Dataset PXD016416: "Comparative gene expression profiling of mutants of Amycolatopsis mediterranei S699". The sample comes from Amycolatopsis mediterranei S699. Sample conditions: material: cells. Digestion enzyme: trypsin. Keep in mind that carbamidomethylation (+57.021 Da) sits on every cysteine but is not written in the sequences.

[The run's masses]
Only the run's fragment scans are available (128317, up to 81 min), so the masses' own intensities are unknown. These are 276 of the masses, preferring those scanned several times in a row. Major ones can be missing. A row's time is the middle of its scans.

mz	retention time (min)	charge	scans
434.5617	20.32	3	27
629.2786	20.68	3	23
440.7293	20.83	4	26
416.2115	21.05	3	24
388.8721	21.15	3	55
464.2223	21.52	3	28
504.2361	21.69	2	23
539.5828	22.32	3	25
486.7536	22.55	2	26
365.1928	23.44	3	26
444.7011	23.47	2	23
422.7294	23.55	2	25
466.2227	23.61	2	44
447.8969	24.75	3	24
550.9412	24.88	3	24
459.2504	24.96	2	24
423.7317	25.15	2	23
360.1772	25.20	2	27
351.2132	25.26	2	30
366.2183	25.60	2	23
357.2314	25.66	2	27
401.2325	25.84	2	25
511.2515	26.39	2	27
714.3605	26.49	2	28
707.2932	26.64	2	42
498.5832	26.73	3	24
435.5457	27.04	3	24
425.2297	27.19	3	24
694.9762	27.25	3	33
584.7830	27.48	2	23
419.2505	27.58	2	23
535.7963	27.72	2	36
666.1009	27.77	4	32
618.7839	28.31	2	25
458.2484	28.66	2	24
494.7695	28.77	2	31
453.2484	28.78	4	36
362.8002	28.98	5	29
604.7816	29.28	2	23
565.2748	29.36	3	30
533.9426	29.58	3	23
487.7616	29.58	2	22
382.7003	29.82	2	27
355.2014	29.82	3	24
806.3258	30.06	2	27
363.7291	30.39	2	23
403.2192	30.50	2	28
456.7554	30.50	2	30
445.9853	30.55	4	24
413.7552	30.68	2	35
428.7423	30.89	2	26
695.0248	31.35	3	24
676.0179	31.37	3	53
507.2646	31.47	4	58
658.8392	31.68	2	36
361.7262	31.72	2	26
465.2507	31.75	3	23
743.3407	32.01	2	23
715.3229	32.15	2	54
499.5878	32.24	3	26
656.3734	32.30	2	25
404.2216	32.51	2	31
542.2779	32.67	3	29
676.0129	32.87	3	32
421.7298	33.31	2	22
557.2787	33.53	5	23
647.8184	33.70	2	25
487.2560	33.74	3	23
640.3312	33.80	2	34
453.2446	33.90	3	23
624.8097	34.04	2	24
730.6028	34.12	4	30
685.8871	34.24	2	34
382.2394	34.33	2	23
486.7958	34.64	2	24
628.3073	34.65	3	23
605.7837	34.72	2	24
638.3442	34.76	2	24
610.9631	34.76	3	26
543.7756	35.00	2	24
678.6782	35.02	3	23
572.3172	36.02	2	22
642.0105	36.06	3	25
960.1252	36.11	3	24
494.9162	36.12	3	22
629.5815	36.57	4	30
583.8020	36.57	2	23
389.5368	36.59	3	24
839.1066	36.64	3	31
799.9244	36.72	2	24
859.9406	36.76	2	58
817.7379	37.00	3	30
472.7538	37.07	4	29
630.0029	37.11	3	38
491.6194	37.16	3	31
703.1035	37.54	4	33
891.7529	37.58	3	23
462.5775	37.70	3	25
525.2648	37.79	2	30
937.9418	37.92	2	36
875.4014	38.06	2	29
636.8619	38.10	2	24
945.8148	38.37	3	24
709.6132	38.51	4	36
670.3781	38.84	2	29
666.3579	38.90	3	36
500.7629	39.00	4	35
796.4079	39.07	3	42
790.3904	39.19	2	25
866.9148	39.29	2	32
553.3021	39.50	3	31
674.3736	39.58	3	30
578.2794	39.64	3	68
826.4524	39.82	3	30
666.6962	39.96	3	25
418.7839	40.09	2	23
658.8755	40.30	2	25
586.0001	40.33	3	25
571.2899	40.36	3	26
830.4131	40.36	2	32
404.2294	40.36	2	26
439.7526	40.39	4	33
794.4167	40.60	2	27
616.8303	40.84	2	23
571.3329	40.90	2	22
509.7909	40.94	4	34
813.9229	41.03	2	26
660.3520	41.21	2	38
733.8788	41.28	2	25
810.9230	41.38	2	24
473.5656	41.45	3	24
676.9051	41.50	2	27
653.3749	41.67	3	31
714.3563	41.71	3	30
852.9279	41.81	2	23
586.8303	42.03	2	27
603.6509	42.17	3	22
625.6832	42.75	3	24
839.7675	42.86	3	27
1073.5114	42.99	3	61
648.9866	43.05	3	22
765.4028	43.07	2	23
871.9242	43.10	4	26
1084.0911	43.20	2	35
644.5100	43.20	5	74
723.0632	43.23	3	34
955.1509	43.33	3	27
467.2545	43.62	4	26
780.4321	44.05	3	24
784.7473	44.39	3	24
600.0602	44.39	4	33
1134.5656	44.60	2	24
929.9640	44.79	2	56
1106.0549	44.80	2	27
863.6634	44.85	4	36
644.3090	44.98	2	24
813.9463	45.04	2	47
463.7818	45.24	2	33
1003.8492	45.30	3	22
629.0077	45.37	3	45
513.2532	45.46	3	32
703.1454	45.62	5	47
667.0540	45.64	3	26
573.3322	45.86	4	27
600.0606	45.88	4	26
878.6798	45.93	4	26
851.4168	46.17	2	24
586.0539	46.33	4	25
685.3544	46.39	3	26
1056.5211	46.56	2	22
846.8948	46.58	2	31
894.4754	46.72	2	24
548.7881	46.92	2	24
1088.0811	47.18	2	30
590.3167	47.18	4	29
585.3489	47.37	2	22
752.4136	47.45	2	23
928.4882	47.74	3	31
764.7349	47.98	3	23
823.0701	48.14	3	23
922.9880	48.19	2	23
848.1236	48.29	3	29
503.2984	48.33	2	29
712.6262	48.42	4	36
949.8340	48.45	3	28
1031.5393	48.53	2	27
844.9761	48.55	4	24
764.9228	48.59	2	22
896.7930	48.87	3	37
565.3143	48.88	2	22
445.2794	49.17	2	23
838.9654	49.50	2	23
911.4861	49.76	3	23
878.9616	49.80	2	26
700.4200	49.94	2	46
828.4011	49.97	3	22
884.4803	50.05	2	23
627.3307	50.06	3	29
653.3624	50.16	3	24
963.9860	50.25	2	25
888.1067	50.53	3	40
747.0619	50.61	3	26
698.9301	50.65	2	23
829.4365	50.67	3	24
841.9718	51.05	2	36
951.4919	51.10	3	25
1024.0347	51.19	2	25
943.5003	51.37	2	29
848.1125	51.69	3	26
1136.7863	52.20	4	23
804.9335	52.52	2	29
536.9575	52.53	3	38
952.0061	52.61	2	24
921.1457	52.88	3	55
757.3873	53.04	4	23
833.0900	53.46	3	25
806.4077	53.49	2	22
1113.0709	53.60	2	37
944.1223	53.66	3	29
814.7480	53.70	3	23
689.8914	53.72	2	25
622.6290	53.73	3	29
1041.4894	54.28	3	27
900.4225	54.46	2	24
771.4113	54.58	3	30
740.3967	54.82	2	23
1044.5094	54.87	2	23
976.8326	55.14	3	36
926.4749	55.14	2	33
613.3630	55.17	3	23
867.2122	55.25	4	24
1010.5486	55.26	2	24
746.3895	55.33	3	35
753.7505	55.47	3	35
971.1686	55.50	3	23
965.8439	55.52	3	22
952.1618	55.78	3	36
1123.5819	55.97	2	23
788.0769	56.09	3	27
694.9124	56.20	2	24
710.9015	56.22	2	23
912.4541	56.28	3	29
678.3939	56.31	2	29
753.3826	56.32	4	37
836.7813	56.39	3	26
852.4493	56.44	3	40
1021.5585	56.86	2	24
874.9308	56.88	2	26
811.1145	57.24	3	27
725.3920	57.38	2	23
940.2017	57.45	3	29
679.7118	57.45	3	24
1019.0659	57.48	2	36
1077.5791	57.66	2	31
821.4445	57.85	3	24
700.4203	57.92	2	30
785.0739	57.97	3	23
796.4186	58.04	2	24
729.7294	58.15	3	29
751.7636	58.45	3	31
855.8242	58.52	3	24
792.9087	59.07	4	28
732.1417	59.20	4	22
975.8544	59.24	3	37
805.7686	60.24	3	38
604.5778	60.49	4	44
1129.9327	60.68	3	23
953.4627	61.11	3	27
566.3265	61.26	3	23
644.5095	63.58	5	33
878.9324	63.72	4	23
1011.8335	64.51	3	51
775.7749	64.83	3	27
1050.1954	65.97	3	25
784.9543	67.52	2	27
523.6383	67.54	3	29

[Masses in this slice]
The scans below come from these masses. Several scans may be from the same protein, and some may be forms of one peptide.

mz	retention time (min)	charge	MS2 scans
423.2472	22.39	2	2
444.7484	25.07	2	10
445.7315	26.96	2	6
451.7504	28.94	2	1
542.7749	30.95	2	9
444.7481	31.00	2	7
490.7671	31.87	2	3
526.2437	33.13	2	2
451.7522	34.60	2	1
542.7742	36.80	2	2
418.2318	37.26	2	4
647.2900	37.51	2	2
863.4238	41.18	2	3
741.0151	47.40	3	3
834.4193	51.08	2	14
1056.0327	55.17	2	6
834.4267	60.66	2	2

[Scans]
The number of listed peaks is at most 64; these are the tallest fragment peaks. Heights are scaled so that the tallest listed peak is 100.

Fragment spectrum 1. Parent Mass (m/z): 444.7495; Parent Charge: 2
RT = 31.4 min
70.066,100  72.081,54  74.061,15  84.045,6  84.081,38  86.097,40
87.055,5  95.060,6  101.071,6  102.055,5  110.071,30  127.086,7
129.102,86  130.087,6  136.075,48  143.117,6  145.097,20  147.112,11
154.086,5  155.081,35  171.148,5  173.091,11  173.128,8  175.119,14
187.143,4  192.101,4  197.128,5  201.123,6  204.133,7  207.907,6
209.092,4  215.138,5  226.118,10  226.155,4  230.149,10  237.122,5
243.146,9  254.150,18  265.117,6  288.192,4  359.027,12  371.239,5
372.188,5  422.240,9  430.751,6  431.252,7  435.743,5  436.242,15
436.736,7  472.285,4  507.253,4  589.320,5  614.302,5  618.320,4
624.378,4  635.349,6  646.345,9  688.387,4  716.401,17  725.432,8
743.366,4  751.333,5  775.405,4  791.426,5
Possible sequences: {"TAGGLSVQR": "85%"}
From: Vitamin B12-dependent ribonucleotide reductase (RAM_12180, A0A9R0NUM4)
Ions assigned: V immonium = 72.08, a(1) = 74.06, Q-NH3 immonium = 84.05, L/I immonium = 86.10, Q immonium = 101.07, a(2) = 145.10, b(2)-H2O = 155.08, b(2) = 173.09, y(1) = 175.12, precursor-H2O++ = 435.74, precursor-NH3++ = 436.24, y(7) = 716.40

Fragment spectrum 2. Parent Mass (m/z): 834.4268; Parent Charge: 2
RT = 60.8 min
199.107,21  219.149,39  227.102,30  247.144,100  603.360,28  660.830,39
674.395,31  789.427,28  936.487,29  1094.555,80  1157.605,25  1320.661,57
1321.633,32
Possible sequences: {"FVTPEGTFDAPLFAR": "99%"}
From: Vitamin B12-dependent ribonucleotide reductase (RAM_12180, A0A9R0NUM4)
Ions assigned: int TP = 199.11, a(2) = 219.15, int PE = 227.10, b(2) = 247.14, y(5) = 603.36, y(12)++ = 660.83, y(6) = 674.40, y(7) = 789.43, y(8) = 936.49, y(10) = 1094.56, y(12) = 1320.66

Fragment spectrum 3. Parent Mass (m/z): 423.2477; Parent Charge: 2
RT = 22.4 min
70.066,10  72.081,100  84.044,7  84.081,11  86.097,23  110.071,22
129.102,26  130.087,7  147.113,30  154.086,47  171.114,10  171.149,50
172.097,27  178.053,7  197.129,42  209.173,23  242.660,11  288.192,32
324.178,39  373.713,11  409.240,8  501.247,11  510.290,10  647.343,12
Possible sequences: {"VVHTYVK": "90%"}
From: Vitamin B12-dependent ribonucleotide reductase (RAM_12180, A0A9R0NUM4)
Ions assigned: V immonium = 72.08, K-NH3 immonium = 84.08, H immonium = 110.07, y(1)-H2O = 129.10, y(1)-NH3 = 130.09, y(1) = 147.11, a(2) = 171.15, y(5)++ = 324.18, y(6)++ = 373.71, y(3) = 409.24, int VHTY = 501.25, y(4) = 510.29, y(5) = 647.34

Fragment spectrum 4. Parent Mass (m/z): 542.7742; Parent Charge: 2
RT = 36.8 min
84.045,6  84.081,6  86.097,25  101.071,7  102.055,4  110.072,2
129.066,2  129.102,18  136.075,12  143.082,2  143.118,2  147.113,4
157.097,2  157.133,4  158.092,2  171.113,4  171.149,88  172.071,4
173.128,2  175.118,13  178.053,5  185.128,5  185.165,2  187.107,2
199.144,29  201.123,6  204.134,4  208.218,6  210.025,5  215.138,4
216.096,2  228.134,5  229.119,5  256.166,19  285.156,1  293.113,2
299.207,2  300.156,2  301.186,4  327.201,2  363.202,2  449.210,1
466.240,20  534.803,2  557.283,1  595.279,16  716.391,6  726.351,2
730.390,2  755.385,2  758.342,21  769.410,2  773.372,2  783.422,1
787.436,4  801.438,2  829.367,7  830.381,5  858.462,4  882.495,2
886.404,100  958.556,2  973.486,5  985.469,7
Possible sequences: {"VVGAYEGYAR": "99%"}
From: Vitamin B12-dependent ribonucleotide reductase (RAM_12180, A0A9R0NUM4)
Ions assigned: E-H2O immonium = 84.05, int GA-CO = 101.07, E immonium = 102.06, int GA = 129.07, int VG-CO = 129.10, Y immonium = 136.08, int VG = 157.10, y(1)-NH3 = 158.09, a(2) = 171.15, y(1) = 175.12, b(2) = 199.14, int VGA = 228.13, b(3) = 256.17, int YE = 293.11, a(4) = 299.21, b(4) = 327.20, y(4)-NH3 = 449.21, y(4) = 466.24, y(5) = 595.28, y(6) = 758.34, y(8) = 886.40, y(9) = 985.47

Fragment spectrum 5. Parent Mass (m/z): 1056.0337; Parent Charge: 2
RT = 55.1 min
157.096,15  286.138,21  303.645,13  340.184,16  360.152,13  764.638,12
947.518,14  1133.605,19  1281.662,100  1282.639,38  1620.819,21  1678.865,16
Possible sequences: {"GVEFPDFWSVNATNIVTSK": "90%"}
From: Vitamin B12-dependent ribonucleotide reductase (RAM_12180, A0A9R0NUM4)
Ions assigned: b(2) = 157.10, b(3) = 286.14, int FPD = 360.15, y(9) = 947.52, y(11) = 1133.61, y(15) = 1678.87

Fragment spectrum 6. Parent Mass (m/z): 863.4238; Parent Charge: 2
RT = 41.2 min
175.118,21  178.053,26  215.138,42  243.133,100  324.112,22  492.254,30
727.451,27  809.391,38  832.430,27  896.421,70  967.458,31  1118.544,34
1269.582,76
Possible sequences: {"ELLTSGGTASGPVSFM(+15.99)R": "90%"}
From: Vitamin B12-dependent ribonucleotide reductase (RAM_12180, A0A9R0NUM4)
Ions assigned: y(1) = 175.12, a(2) = 215.14, b(2) = 243.13, y(4)-CH4SO = 492.25, y(7) = 809.39, y(8)-CH4SO = 832.43, y(8) = 896.42, y(9) = 967.46, y(12)-CH4SO = 1118.54, y(13) = 1269.58

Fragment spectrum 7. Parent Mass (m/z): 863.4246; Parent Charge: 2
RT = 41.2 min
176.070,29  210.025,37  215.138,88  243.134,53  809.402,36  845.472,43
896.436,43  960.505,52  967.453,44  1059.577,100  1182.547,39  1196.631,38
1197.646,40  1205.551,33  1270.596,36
Same precursor as scan 6 and at about the same time. The peaks in common include that scan's b(2), y(7), y(8) and y(9).
Possible sequences: {"ELLTSGGTASGPVSFM(+15.99)R": "90%"}
From: Vitamin B12-dependent ribonucleotide reductase (RAM_12180, A0A9R0NUM4)
Ions assigned: a(2) = 215.14, b(2) = 243.13, y(7) = 809.40, y(8) = 896.44, y(9) = 967.45, y(12) = 1182.55

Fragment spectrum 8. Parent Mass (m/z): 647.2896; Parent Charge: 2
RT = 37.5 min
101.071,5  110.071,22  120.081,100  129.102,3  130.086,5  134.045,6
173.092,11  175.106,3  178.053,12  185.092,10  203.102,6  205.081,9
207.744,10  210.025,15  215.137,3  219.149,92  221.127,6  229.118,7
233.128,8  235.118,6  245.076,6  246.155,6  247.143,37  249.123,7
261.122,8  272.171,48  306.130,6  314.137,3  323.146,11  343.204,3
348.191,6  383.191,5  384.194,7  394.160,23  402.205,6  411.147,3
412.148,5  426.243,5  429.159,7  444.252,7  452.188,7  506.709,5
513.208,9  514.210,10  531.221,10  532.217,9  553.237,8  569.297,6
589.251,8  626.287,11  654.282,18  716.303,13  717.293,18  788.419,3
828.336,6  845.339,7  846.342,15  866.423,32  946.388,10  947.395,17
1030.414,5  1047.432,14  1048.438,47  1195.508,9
Possible sequences: {"VFTTEGQHPYD": "99%"}
From: Vitamin B12-dependent ribonucleotide reductase (RAM_12180, A0A9R0NUM4)
Ions assigned: Q immonium = 101.07, H immonium = 110.07, F immonium = 120.08, y(1) = 134.05, int TT-CO = 175.11, int TT-H2O = 185.09, int TT = 203.10, a(2) = 219.15, int FT-CO = 221.13, int PY-CO = 233.13, int HP = 235.12, b(2) = 247.14, int FT = 249.12, int PY = 261.12, int GQH = 323.15, b(3) = 348.19, y(3) = 394.16, int EGQH = 452.19, y(4)-H2O = 513.21, y(4) = 531.22, y(10)-NH3++ = 589.25, y(6) = 716.30, y(7) = 845.34, y(8) = 946.39, y(9)-NH3 = 1030.41, y(9) = 1047.43

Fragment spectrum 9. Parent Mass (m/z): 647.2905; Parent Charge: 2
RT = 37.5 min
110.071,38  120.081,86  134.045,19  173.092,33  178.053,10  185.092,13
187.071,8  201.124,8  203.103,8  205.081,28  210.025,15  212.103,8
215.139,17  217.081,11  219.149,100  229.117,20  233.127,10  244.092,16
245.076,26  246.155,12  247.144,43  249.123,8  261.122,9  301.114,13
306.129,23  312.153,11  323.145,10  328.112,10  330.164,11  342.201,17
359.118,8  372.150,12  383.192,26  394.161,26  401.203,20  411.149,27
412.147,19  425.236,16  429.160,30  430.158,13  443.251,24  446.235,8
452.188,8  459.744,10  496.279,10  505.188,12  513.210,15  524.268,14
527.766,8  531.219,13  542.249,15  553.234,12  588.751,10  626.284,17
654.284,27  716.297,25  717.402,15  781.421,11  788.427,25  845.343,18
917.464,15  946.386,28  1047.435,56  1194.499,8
Same precursor as scan 8 and at about the same time. Recurring here: scan 8's b(2), y(1), y(3), y(4), y(6), y(7), y(8) and y(9).
Possible sequences: {"VFTTEGQHPYD": "99%"}
From: Vitamin B12-dependent ribonucleotide reductase (RAM_12180, A0A9R0NUM4)
Ions assigned: H immonium = 110.07, F immonium = 120.08, y(1) = 134.05, a(2) = 219.15, b(2) = 247.14, int GQH = 323.15, y(3) = 394.16, int EGQH = 452.19, y(4)-H2O = 513.21, y(4) = 531.22, y(10)-H2O++ = 588.75, y(6) = 716.30, y(7) = 845.34, y(8) = 946.39, y(9) = 1047.44, y(10) = 1194.50

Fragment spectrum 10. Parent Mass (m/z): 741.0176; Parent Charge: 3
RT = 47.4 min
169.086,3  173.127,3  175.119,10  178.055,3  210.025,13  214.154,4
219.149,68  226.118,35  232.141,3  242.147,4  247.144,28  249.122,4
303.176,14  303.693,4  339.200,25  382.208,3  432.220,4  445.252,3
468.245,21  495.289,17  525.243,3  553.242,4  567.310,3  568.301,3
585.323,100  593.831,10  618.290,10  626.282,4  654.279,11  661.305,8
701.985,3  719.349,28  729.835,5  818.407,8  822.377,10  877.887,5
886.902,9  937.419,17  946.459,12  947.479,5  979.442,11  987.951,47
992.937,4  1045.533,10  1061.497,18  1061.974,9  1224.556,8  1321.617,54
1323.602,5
Compared with scan 9, the neutral mass is about 927.46 Da heavier. Shared peaks include that scan's b(2). Shifted by that mass: that scan's y(1) to 1061.50 (y(8) here), y(3) to 1321.62 (y(10) here).
Possible sequences: {"VFTTEGQHPYDQVTWEQR": "99%"}
From: Vitamin B12-dependent ribonucleotide reductase (RAM_12180, A0A9R0NUM4)
Ions assigned: y(1) = 175.12, a(2) = 219.15, b(2) = 247.14, int FT = 249.12, y(2) = 303.18, y(3) = 432.22, y(4) = 618.29, y(10)++ = 661.31, y(5) = 719.35, y(11)++ = 729.84, y(6) = 818.41, y(13)++ = 822.38, y(14)-H2O++ = 877.89, y(14)++ = 886.90, y(15)++ = 937.42, y(7) = 946.46, y(16)-NH3++ = 979.44, y(16)++ = 987.95, y(8) = 1061.50, y(9) = 1224.56, y(10) = 1321.62

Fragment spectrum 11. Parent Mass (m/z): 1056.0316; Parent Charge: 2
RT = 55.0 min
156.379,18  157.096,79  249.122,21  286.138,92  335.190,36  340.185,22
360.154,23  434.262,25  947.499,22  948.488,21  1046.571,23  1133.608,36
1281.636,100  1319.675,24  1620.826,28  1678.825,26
The same precursor as scan 5 and at about the same time. Recurring here: scan 5's b(2), b(3), y(9) and y(11).
Possible sequences: {"GVEFPDFWSVNATNIVTSK": "99%"}
From: Vitamin B12-dependent ribonucleotide reductase (RAM_12180, A0A9R0NUM4)
Ions assigned: b(2) = 157.10, b(3) = 286.14, y(3) = 335.19, int FPD = 360.15, y(4) = 434.26, y(9) = 947.50, y(10) = 1046.57, y(11) = 1133.61, y(12) = 1319.68, y(15) = 1678.83

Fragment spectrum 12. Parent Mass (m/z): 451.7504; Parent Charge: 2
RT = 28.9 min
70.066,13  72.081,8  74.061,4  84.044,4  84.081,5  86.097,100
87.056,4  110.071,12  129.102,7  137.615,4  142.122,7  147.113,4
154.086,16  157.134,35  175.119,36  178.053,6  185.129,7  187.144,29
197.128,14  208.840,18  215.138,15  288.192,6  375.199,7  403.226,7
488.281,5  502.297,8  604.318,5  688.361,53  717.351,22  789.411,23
Possible sequences: {"LTGEVIDR": "99%"}
From: Vitamin B12-dependent ribonucleotide reductase (RAM_12180, A0A9R0NUM4)
Ions assigned: V immonium = 72.08, T immonium = 74.06, E-H2O immonium = 84.04, L/I immonium = 86.10, y(1) = 175.12, a(2) = 187.14, b(2)-H2O = 197.13, b(2) = 215.14, y(3) = 403.23, y(4) = 502.30, y(6) = 688.36, y(7) = 789.41

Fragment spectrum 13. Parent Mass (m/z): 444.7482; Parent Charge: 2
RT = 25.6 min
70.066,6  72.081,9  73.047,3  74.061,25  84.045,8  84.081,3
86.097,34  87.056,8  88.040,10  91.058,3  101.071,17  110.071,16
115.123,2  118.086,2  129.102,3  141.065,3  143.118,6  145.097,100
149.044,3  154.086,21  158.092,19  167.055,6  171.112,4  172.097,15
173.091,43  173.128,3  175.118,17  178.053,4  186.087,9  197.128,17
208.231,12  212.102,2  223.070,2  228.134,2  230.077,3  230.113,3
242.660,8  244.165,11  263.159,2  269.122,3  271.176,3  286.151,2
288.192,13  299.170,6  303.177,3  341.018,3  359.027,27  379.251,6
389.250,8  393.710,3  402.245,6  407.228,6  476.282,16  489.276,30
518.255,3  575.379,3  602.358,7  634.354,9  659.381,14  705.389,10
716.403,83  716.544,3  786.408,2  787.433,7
Same precursor as scan 1, but 6 min earlier. Shared peaks include that scan's b(2), y(1) and y(7).
Possible sequences: {"TAGGLSVQR": "99%"}
From: Vitamin B12-dependent ribonucleotide reductase (RAM_12180, A0A9R0NUM4)
Ions assigned: V immonium = 72.08, a(1) = 74.06, Q-NH3 immonium = 84.05, L/I immonium = 86.10, Q immonium = 101.07, int GL-CO = 143.12, a(2) = 145.10, y(1)-NH3 = 158.09, int GL = 171.11, b(2) = 173.09, y(1) = 175.12, int AGG = 186.09, b(3)-H2O = 212.10, int VQ = 228.13, b(3) = 230.11, b(4)-H2O = 269.12, y(2)-NH3 = 286.15, int AGGL = 299.17, y(2) = 303.18, y(3) = 402.25, y(4) = 489.28, y(5) = 602.36, y(6) = 659.38, y(7) = 716.40, y(8) = 787.43

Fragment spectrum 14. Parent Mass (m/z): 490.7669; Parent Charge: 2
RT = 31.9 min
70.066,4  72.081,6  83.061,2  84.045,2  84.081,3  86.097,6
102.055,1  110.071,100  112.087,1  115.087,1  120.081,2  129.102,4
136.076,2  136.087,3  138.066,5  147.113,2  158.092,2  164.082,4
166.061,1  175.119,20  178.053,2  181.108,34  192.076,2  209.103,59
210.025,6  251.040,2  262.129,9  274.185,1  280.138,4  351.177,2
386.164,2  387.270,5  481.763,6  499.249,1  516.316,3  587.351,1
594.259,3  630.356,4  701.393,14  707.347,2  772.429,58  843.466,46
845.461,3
Possible sequences: {"HAAANELVR": "99%"}
From: Vitamin B12-dependent ribonucleotide reductase (RAM_12180, A0A9R0NUM4)
Ions assigned: V immonium = 72.08, E-H2O immonium = 84.05, L/I immonium = 86.10, E immonium = 102.06, H immonium = 110.07, R-NH3 immonium = 112.09, y(1)-NH3 = 158.09, y(1) = 175.12, a(2) = 181.11, b(2) = 209.10, b(3)-H2O = 262.13, y(2) = 274.19, b(3) = 280.14, b(4) = 351.18, int AANE = 386.16, y(3) = 387.27, precursor-H2O++ = 481.76, y(4) = 516.32, b(6) = 594.26, y(5) = 630.36, y(6) = 701.39, b(7) = 707.35, y(7) = 772.43, y(8) = 843.47

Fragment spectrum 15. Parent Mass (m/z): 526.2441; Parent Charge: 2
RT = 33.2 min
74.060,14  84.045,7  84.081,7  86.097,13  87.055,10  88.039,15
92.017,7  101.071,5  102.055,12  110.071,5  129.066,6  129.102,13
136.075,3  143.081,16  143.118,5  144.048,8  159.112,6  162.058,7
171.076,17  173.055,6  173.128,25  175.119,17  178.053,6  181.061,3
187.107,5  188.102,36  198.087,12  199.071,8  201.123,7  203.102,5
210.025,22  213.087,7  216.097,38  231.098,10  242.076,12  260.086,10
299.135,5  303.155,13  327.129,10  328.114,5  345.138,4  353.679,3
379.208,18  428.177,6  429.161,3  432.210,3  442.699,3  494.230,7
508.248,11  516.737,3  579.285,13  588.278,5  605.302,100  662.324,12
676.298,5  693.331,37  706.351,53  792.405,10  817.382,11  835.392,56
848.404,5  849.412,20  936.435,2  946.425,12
Possible sequences: {"DGSVNFEQR": "95%"}
From: Vitamin B12-dependent ribonucleotide reductase (RAM_12180, A0A9R0NUM4)
Ions assigned: E-H2O immonium = 84.05, N immonium = 87.06, a(1) = 88.04, Q immonium = 101.07, E immonium = 102.06, b(2) = 173.06, y(1) = 175.12, b(3)-H2O = 242.08, b(3) = 260.09, y(4) = 579.29, y(5)-NH3 = 676.30, y(5) = 693.33, y(6) = 792.41, y(8) = 936.44
Probable second peptide in the scan: NTETPEGFR/2 at m/z 525.75, with b(2) = 216.10, b(3) = 345.14, y(3) = 379.21, y(4) = 508.25, y(5) = 605.30, y(6) = 706.35, y(7) = 835.39

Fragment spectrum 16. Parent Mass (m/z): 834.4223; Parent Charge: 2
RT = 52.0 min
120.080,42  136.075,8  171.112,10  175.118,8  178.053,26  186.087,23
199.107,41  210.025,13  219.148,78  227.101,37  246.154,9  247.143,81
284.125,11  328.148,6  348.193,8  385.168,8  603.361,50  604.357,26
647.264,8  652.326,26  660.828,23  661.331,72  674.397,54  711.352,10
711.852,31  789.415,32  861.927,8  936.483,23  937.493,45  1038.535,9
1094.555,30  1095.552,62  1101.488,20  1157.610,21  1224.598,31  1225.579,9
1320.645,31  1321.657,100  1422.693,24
Same precursor as scan 2, but 9 min earlier. Recurring here: scan 2's b(2), y(5), y(6), y(7), y(8), y(10), y(12) and y(12)++.
Possible sequences: {"FVTPEGTFDAPLFAR": "99%"}
From: Vitamin B12-dependent ribonucleotide reductase (RAM_12180, A0A9R0NUM4)
Ions assigned: F immonium = 120.08, int TP-CO = 171.11, y(1) = 175.12, int TP = 199.11, a(2) = 219.15, int PE = 227.10, y(2) = 246.15, b(2) = 247.14, int TPE = 328.15, b(3) = 348.19, int TPEG = 385.17, y(5) = 603.36, int PEGTFD = 647.26, y(12)-NH3++ = 652.33, y(12)++ = 660.83, y(6) = 674.40, y(13)++ = 711.35, y(7) = 789.42, y(8) = 936.48, y(10) = 1094.56, y(12) = 1320.65, b(13) = 1422.69

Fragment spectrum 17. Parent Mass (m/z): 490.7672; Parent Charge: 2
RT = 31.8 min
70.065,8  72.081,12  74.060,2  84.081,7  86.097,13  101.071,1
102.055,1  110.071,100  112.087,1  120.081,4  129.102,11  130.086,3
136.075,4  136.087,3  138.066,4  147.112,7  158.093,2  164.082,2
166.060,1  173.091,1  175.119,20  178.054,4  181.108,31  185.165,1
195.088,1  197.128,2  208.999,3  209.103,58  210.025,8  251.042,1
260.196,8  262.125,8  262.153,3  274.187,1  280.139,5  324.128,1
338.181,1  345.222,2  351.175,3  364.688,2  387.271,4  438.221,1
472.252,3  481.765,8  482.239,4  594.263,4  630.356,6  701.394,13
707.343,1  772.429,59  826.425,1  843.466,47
Same precursor as scan 14 and at about the same time. Shared peaks include scan 14's b(7), y(1), y(2), y(3), y(5), y(6), y(7) and y(8).
Possible sequences: {"HAAANELVR": "99%"}
From: Vitamin B12-dependent ribonucleotide reductase (RAM_12180, A0A9R0NUM4)
Ions assigned: V immonium = 72.08, L/I immonium = 86.10, E immonium = 102.06, H immonium = 110.07, R-NH3 immonium = 112.09, y(1)-NH3 = 158.09, y(1) = 175.12, a(2) = 181.11, b(2) = 209.10, y(2) = 274.19, b(3) = 280.14, b(4) = 351.18, y(3) = 387.27, precursor-H2O++ = 481.77, b(6) = 594.26, y(5) = 630.36, y(6) = 701.39, b(7) = 707.34, y(7) = 772.43, y(8) = 843.47

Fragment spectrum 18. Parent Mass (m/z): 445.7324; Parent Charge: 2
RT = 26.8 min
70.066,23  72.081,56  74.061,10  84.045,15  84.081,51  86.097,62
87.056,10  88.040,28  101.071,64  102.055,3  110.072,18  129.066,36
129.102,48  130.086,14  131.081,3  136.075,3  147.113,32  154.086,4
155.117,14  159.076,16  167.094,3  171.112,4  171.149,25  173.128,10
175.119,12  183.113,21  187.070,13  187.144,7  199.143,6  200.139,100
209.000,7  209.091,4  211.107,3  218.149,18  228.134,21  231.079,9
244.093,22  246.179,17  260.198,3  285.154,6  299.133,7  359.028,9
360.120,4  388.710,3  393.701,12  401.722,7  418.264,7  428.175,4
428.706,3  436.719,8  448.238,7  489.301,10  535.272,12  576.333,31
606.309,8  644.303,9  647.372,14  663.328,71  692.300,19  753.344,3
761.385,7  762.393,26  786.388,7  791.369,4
Possible sequences: {"GADASAGTIK": "95%"}
From: Vitamin B12-dependent ribonucleotide reductase (RAM_12180, A0A9R0NUM4)
Ions assigned: T immonium = 74.06, K-NH3 immonium = 84.08, L/I immonium = 86.10, D immonium = 88.04, a(2) = 101.07, b(2) = 129.07, y(1)-H2O = 129.10, y(1)-NH3 = 130.09, y(1) = 147.11, b(3) = 244.09, y(2) = 260.20, y(4) = 418.26, y(5) = 489.30, y(6) = 576.33, y(7) = 647.37, y(8) = 762.39
Probable second peptide in the scan: NLGASTEAK/2 at m/z 445.73, with y(2) = 218.15, b(2) = 228.13, b(3) = 285.15, y(4) = 448.24, y(5) = 535.27, y(6) = 606.31, y(7) = 663.33

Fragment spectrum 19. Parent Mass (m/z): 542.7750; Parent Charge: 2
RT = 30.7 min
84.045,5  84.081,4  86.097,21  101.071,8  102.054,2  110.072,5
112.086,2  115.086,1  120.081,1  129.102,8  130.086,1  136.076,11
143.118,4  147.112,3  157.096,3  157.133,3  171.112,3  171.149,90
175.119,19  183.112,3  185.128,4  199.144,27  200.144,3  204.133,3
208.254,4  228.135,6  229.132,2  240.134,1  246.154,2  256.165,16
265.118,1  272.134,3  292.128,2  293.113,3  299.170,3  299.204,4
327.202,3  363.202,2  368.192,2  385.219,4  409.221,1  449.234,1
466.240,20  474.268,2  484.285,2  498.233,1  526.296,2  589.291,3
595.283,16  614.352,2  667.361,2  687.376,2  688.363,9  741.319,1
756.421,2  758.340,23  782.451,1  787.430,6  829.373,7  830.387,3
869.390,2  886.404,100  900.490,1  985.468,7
The same precursor as scan 4, but 6 min earlier. Recurring here: scan 4's b(3), b(4), y(1), y(4), y(5), y(6), y(8) and y(9).
Possible sequences: {"VVGAYEGYAR": "99%"}
From: Vitamin B12-dependent ribonucleotide reductase (RAM_12180, A0A9R0NUM4)
Ions assigned: E-H2O immonium = 84.05, E immonium = 102.05, R-NH3 immonium = 112.09, int VG-CO = 129.10, Y immonium = 136.08, int VG = 157.10, a(2) = 171.15, y(1) = 175.12, b(2) = 199.14, int VGA = 228.14, y(2)-NH3 = 229.13, y(2) = 246.15, b(3) = 256.17, int YE-CO = 265.12, int GAY = 292.13, int YE = 293.11, b(4) = 327.20, y(3) = 409.22, y(4) = 466.24, y(5) = 595.28, y(6)-NH3 = 741.32, y(6) = 758.34, y(8) = 886.40, y(9) = 985.47

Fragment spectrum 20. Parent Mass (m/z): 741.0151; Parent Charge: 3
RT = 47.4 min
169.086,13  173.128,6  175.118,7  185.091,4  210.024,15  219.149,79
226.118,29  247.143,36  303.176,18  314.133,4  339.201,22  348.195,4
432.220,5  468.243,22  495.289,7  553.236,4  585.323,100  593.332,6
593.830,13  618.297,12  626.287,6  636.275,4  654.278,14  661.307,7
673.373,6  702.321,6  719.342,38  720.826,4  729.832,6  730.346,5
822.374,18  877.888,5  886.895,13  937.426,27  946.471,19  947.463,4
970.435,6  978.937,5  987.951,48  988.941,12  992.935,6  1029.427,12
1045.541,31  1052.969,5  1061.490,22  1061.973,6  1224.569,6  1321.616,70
Same precursor as scan 10 and at about the same time. The peaks in common include that scan's y(9), y(10), y(10)++, y(11)++, y(13)++, y(14)++, y(15)++ and y(16)++.
Possible sequences: {"VFTTEGQHPYDQVTWEQR": "99%"}
From: Vitamin B12-dependent ribonucleotide reductase (RAM_12180, A0A9R0NUM4)
Ions assigned: y(1) = 175.12, a(2) = 219.15, b(2) = 247.14, y(2) = 303.18, b(3) = 348.20, y(3) = 432.22, y(4) = 618.30, y(10)++ = 661.31, b(12)++ = 702.32, y(5) = 719.34, y(11)-H2O++ = 720.83, y(11)++ = 729.83, y(13)++ = 822.37, y(14)-H2O++ = 877.89, y(14)++ = 886.90, y(15)++ = 937.43, y(7) = 946.47, y(16)-H2O++ = 978.94, y(16)++ = 987.95, y(17)-NH3++ = 1052.97, y(8) = 1061.49, y(9) = 1224.57, y(10) = 1321.62

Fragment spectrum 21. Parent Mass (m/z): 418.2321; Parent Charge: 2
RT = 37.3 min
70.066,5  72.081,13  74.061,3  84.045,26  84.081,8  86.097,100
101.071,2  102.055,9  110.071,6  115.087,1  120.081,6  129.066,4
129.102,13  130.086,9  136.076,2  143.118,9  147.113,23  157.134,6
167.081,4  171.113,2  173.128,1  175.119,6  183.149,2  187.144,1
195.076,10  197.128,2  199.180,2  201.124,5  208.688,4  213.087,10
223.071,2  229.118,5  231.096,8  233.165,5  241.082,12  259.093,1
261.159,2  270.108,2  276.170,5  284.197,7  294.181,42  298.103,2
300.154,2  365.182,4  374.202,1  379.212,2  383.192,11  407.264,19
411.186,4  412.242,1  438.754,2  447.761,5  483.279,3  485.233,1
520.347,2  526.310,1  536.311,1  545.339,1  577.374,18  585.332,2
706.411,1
Possible sequences: {"EEGLIFK": "99%"}
From: Vitamin B12-dependent ribonucleotide reductase (RAM_12180, A0A9R0NUM4)
Ions assigned: E-H2O immonium = 84.05, K-NH3 immonium = 84.08, L/I immonium = 86.10, a(1) = 102.06, F immonium = 120.08, y(1)-H2O = 129.10, y(1)-NH3 = 130.09, int GL-CO = 143.12, y(1) = 147.11, int GL = 171.11, a(2) = 231.10, int IF-CO = 233.17, b(2)-H2O = 241.08, b(2) = 259.09, int IF = 261.16, y(2)-H2O = 276.17, int GLI = 284.20, y(2) = 294.18, b(3)-H2O = 298.10, int EGL = 300.15, y(3) = 407.26, b(4)-H2O = 411.19, y(4) = 520.35, y(5) = 577.37, y(6) = 706.41

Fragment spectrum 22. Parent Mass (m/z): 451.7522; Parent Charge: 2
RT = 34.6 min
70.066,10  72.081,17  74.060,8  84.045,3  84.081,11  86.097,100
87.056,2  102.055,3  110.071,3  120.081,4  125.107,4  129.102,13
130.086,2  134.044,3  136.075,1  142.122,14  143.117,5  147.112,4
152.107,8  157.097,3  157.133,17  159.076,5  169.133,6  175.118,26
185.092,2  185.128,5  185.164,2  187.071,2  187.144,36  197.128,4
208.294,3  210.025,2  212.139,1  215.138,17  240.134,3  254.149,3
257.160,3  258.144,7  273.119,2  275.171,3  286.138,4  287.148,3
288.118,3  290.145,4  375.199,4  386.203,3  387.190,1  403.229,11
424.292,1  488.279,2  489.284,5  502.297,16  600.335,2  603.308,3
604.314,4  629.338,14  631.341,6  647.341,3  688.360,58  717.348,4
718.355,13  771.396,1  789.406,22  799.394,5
The same precursor as scan 12, but 6 min later. The peaks in common include scan 12's b(2), y(1), y(3), y(4), y(6) and y(7).
Possible sequences: {"LTGEVIDR": "99%"}
From: Vitamin B12-dependent ribonucleotide reductase (RAM_12180, A0A9R0NUM4)
Ions assigned: V immonium = 72.08, T immonium = 74.06, E-H2O immonium = 84.05, L/I immonium = 86.10, E immonium = 102.06, int TG = 159.08, y(1) = 175.12, int GE = 187.07, a(2) = 187.14, b(2)-H2O = 197.13, b(2) = 215.14, b(3)-H2O = 254.15, y(2)-NH3 = 273.12, int GEV = 286.14, int TGE = 288.12, y(2) = 290.15, y(3)-NH3 = 386.20, y(3) = 403.23, y(4) = 502.30, y(5) = 631.34, y(6) = 688.36, y(7)-H2O = 771.40, y(7) = 789.41
Probable second peptide in the scan: ALNDIAER/2 at m/z 451.24, with b(2) = 185.13, y(3) = 375.20, y(4) = 488.28, y(5) = 603.31, y(6) = 717.35

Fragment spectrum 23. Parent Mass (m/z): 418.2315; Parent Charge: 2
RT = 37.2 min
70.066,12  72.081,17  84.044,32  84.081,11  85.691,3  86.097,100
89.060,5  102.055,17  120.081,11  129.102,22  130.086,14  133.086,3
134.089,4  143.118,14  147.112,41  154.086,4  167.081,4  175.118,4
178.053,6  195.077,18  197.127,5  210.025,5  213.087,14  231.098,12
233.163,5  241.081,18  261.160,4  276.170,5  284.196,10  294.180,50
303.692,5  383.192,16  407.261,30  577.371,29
Same precursor as scan 21 and at about the same time. Recurring here: that scan's y(1), y(2), y(3) and y(5).
Possible sequences: {"EEGLIFK": "95%"}
From: Vitamin B12-dependent ribonucleotide reductase (RAM_12180, A0A9R0NUM4)
Ions assigned: E-H2O immonium = 84.04, K-NH3 immonium = 84.08, L/I immonium = 86.10, a(1) = 102.06, F immonium = 120.08, y(1)-H2O = 129.10, y(1)-NH3 = 130.09, y(1) = 147.11, a(2) = 231.10, int IF-CO = 233.16, b(2)-H2O = 241.08, int IF = 261.16, y(2)-H2O = 276.17, int GLI = 284.20, y(2) = 294.18, y(3) = 407.26, y(5) = 577.37

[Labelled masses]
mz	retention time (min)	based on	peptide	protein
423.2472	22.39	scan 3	VVHTYVK	Vitamin B12-dependent ribonucleotide reductase (A0A9R0NUM4)
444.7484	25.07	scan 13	TAGGLSVQR	Vitamin B12-dependent ribonucleotide reductase (A0A9R0NUM4)
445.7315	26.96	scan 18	GADASAGTIK	Vitamin B12-dependent ribonucleotide reductase (A0A9R0NUM4)
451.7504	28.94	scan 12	LTGEVIDR	Vitamin B12-dependent ribonucleotide reductase (A0A9R0NUM4)
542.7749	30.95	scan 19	VVGAYEGYAR	Vitamin B12-dependent ribonucleotide reductase (A0A9R0NUM4)
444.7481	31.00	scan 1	TAGGLSVQR	Vitamin B12-dependent ribonucleotide reductase (A0A9R0NUM4)
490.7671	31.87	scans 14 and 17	HAAANELVR	Vitamin B12-dependent ribonucleotide reductase (A0A9R0NUM4)
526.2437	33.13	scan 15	DGSVNFEQR	Vitamin B12-dependent ribonucleotide reductase (A0A9R0NUM4)
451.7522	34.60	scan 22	LTGEVIDR	Vitamin B12-dependent ribonucleotide reductase (A0A9R0NUM4)
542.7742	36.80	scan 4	VVGAYEGYAR	Vitamin B12-dependent ribonucleotide reductase (A0A9R0NUM4)
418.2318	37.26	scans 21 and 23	EEGLIFK	Vitamin B12-dependent ribonucleotide reductase (A0A9R0NUM4)
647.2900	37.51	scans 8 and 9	VFTTEGQHPYD	Vitamin B12-dependent ribonucleotide reductase (A0A9R0NUM4)
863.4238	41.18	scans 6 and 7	ELLTSGGTASGPVSFM(+15.99)R	Vitamin B12-dependent ribonucleotide reductase (A0A9R0NUM4)
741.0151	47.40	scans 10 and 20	VFTTEGQHPYDQVTWEQR	Vitamin B12-dependent ribonucleotide reductase (A0A9R0NUM4)
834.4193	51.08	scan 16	FVTPEGTFDAPLFAR	Vitamin B12-dependent ribonucleotide reductase (A0A9R0NUM4)
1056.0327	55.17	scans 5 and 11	GVEFPDFWSVNATNIVTSK	Vitamin B12-dependent ribonucleotide reductase (A0A9R0NUM4)
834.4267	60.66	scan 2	FVTPEGTFDAPLFAR	Vitamin B12-dependent ribonucleotide reductase (A0A9R0NUM4)

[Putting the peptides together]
- Scans 1, 2, 3, 4, 5, 6, 7, 8, 9, 10, 11, 12, 13, 14, 15, 16, 17, 18, 19, 20, 21, 22 and 23: 13 peptides of Vitamin B12-dependent ribonucleotide reductase (RAM_12180, A0A9R0NUM4). These scans cover residues 19-45, 54-81, 103-109, 178-184, 201-227, 313-320, 387-401, 482-491 and 503-511 of its 937 residues.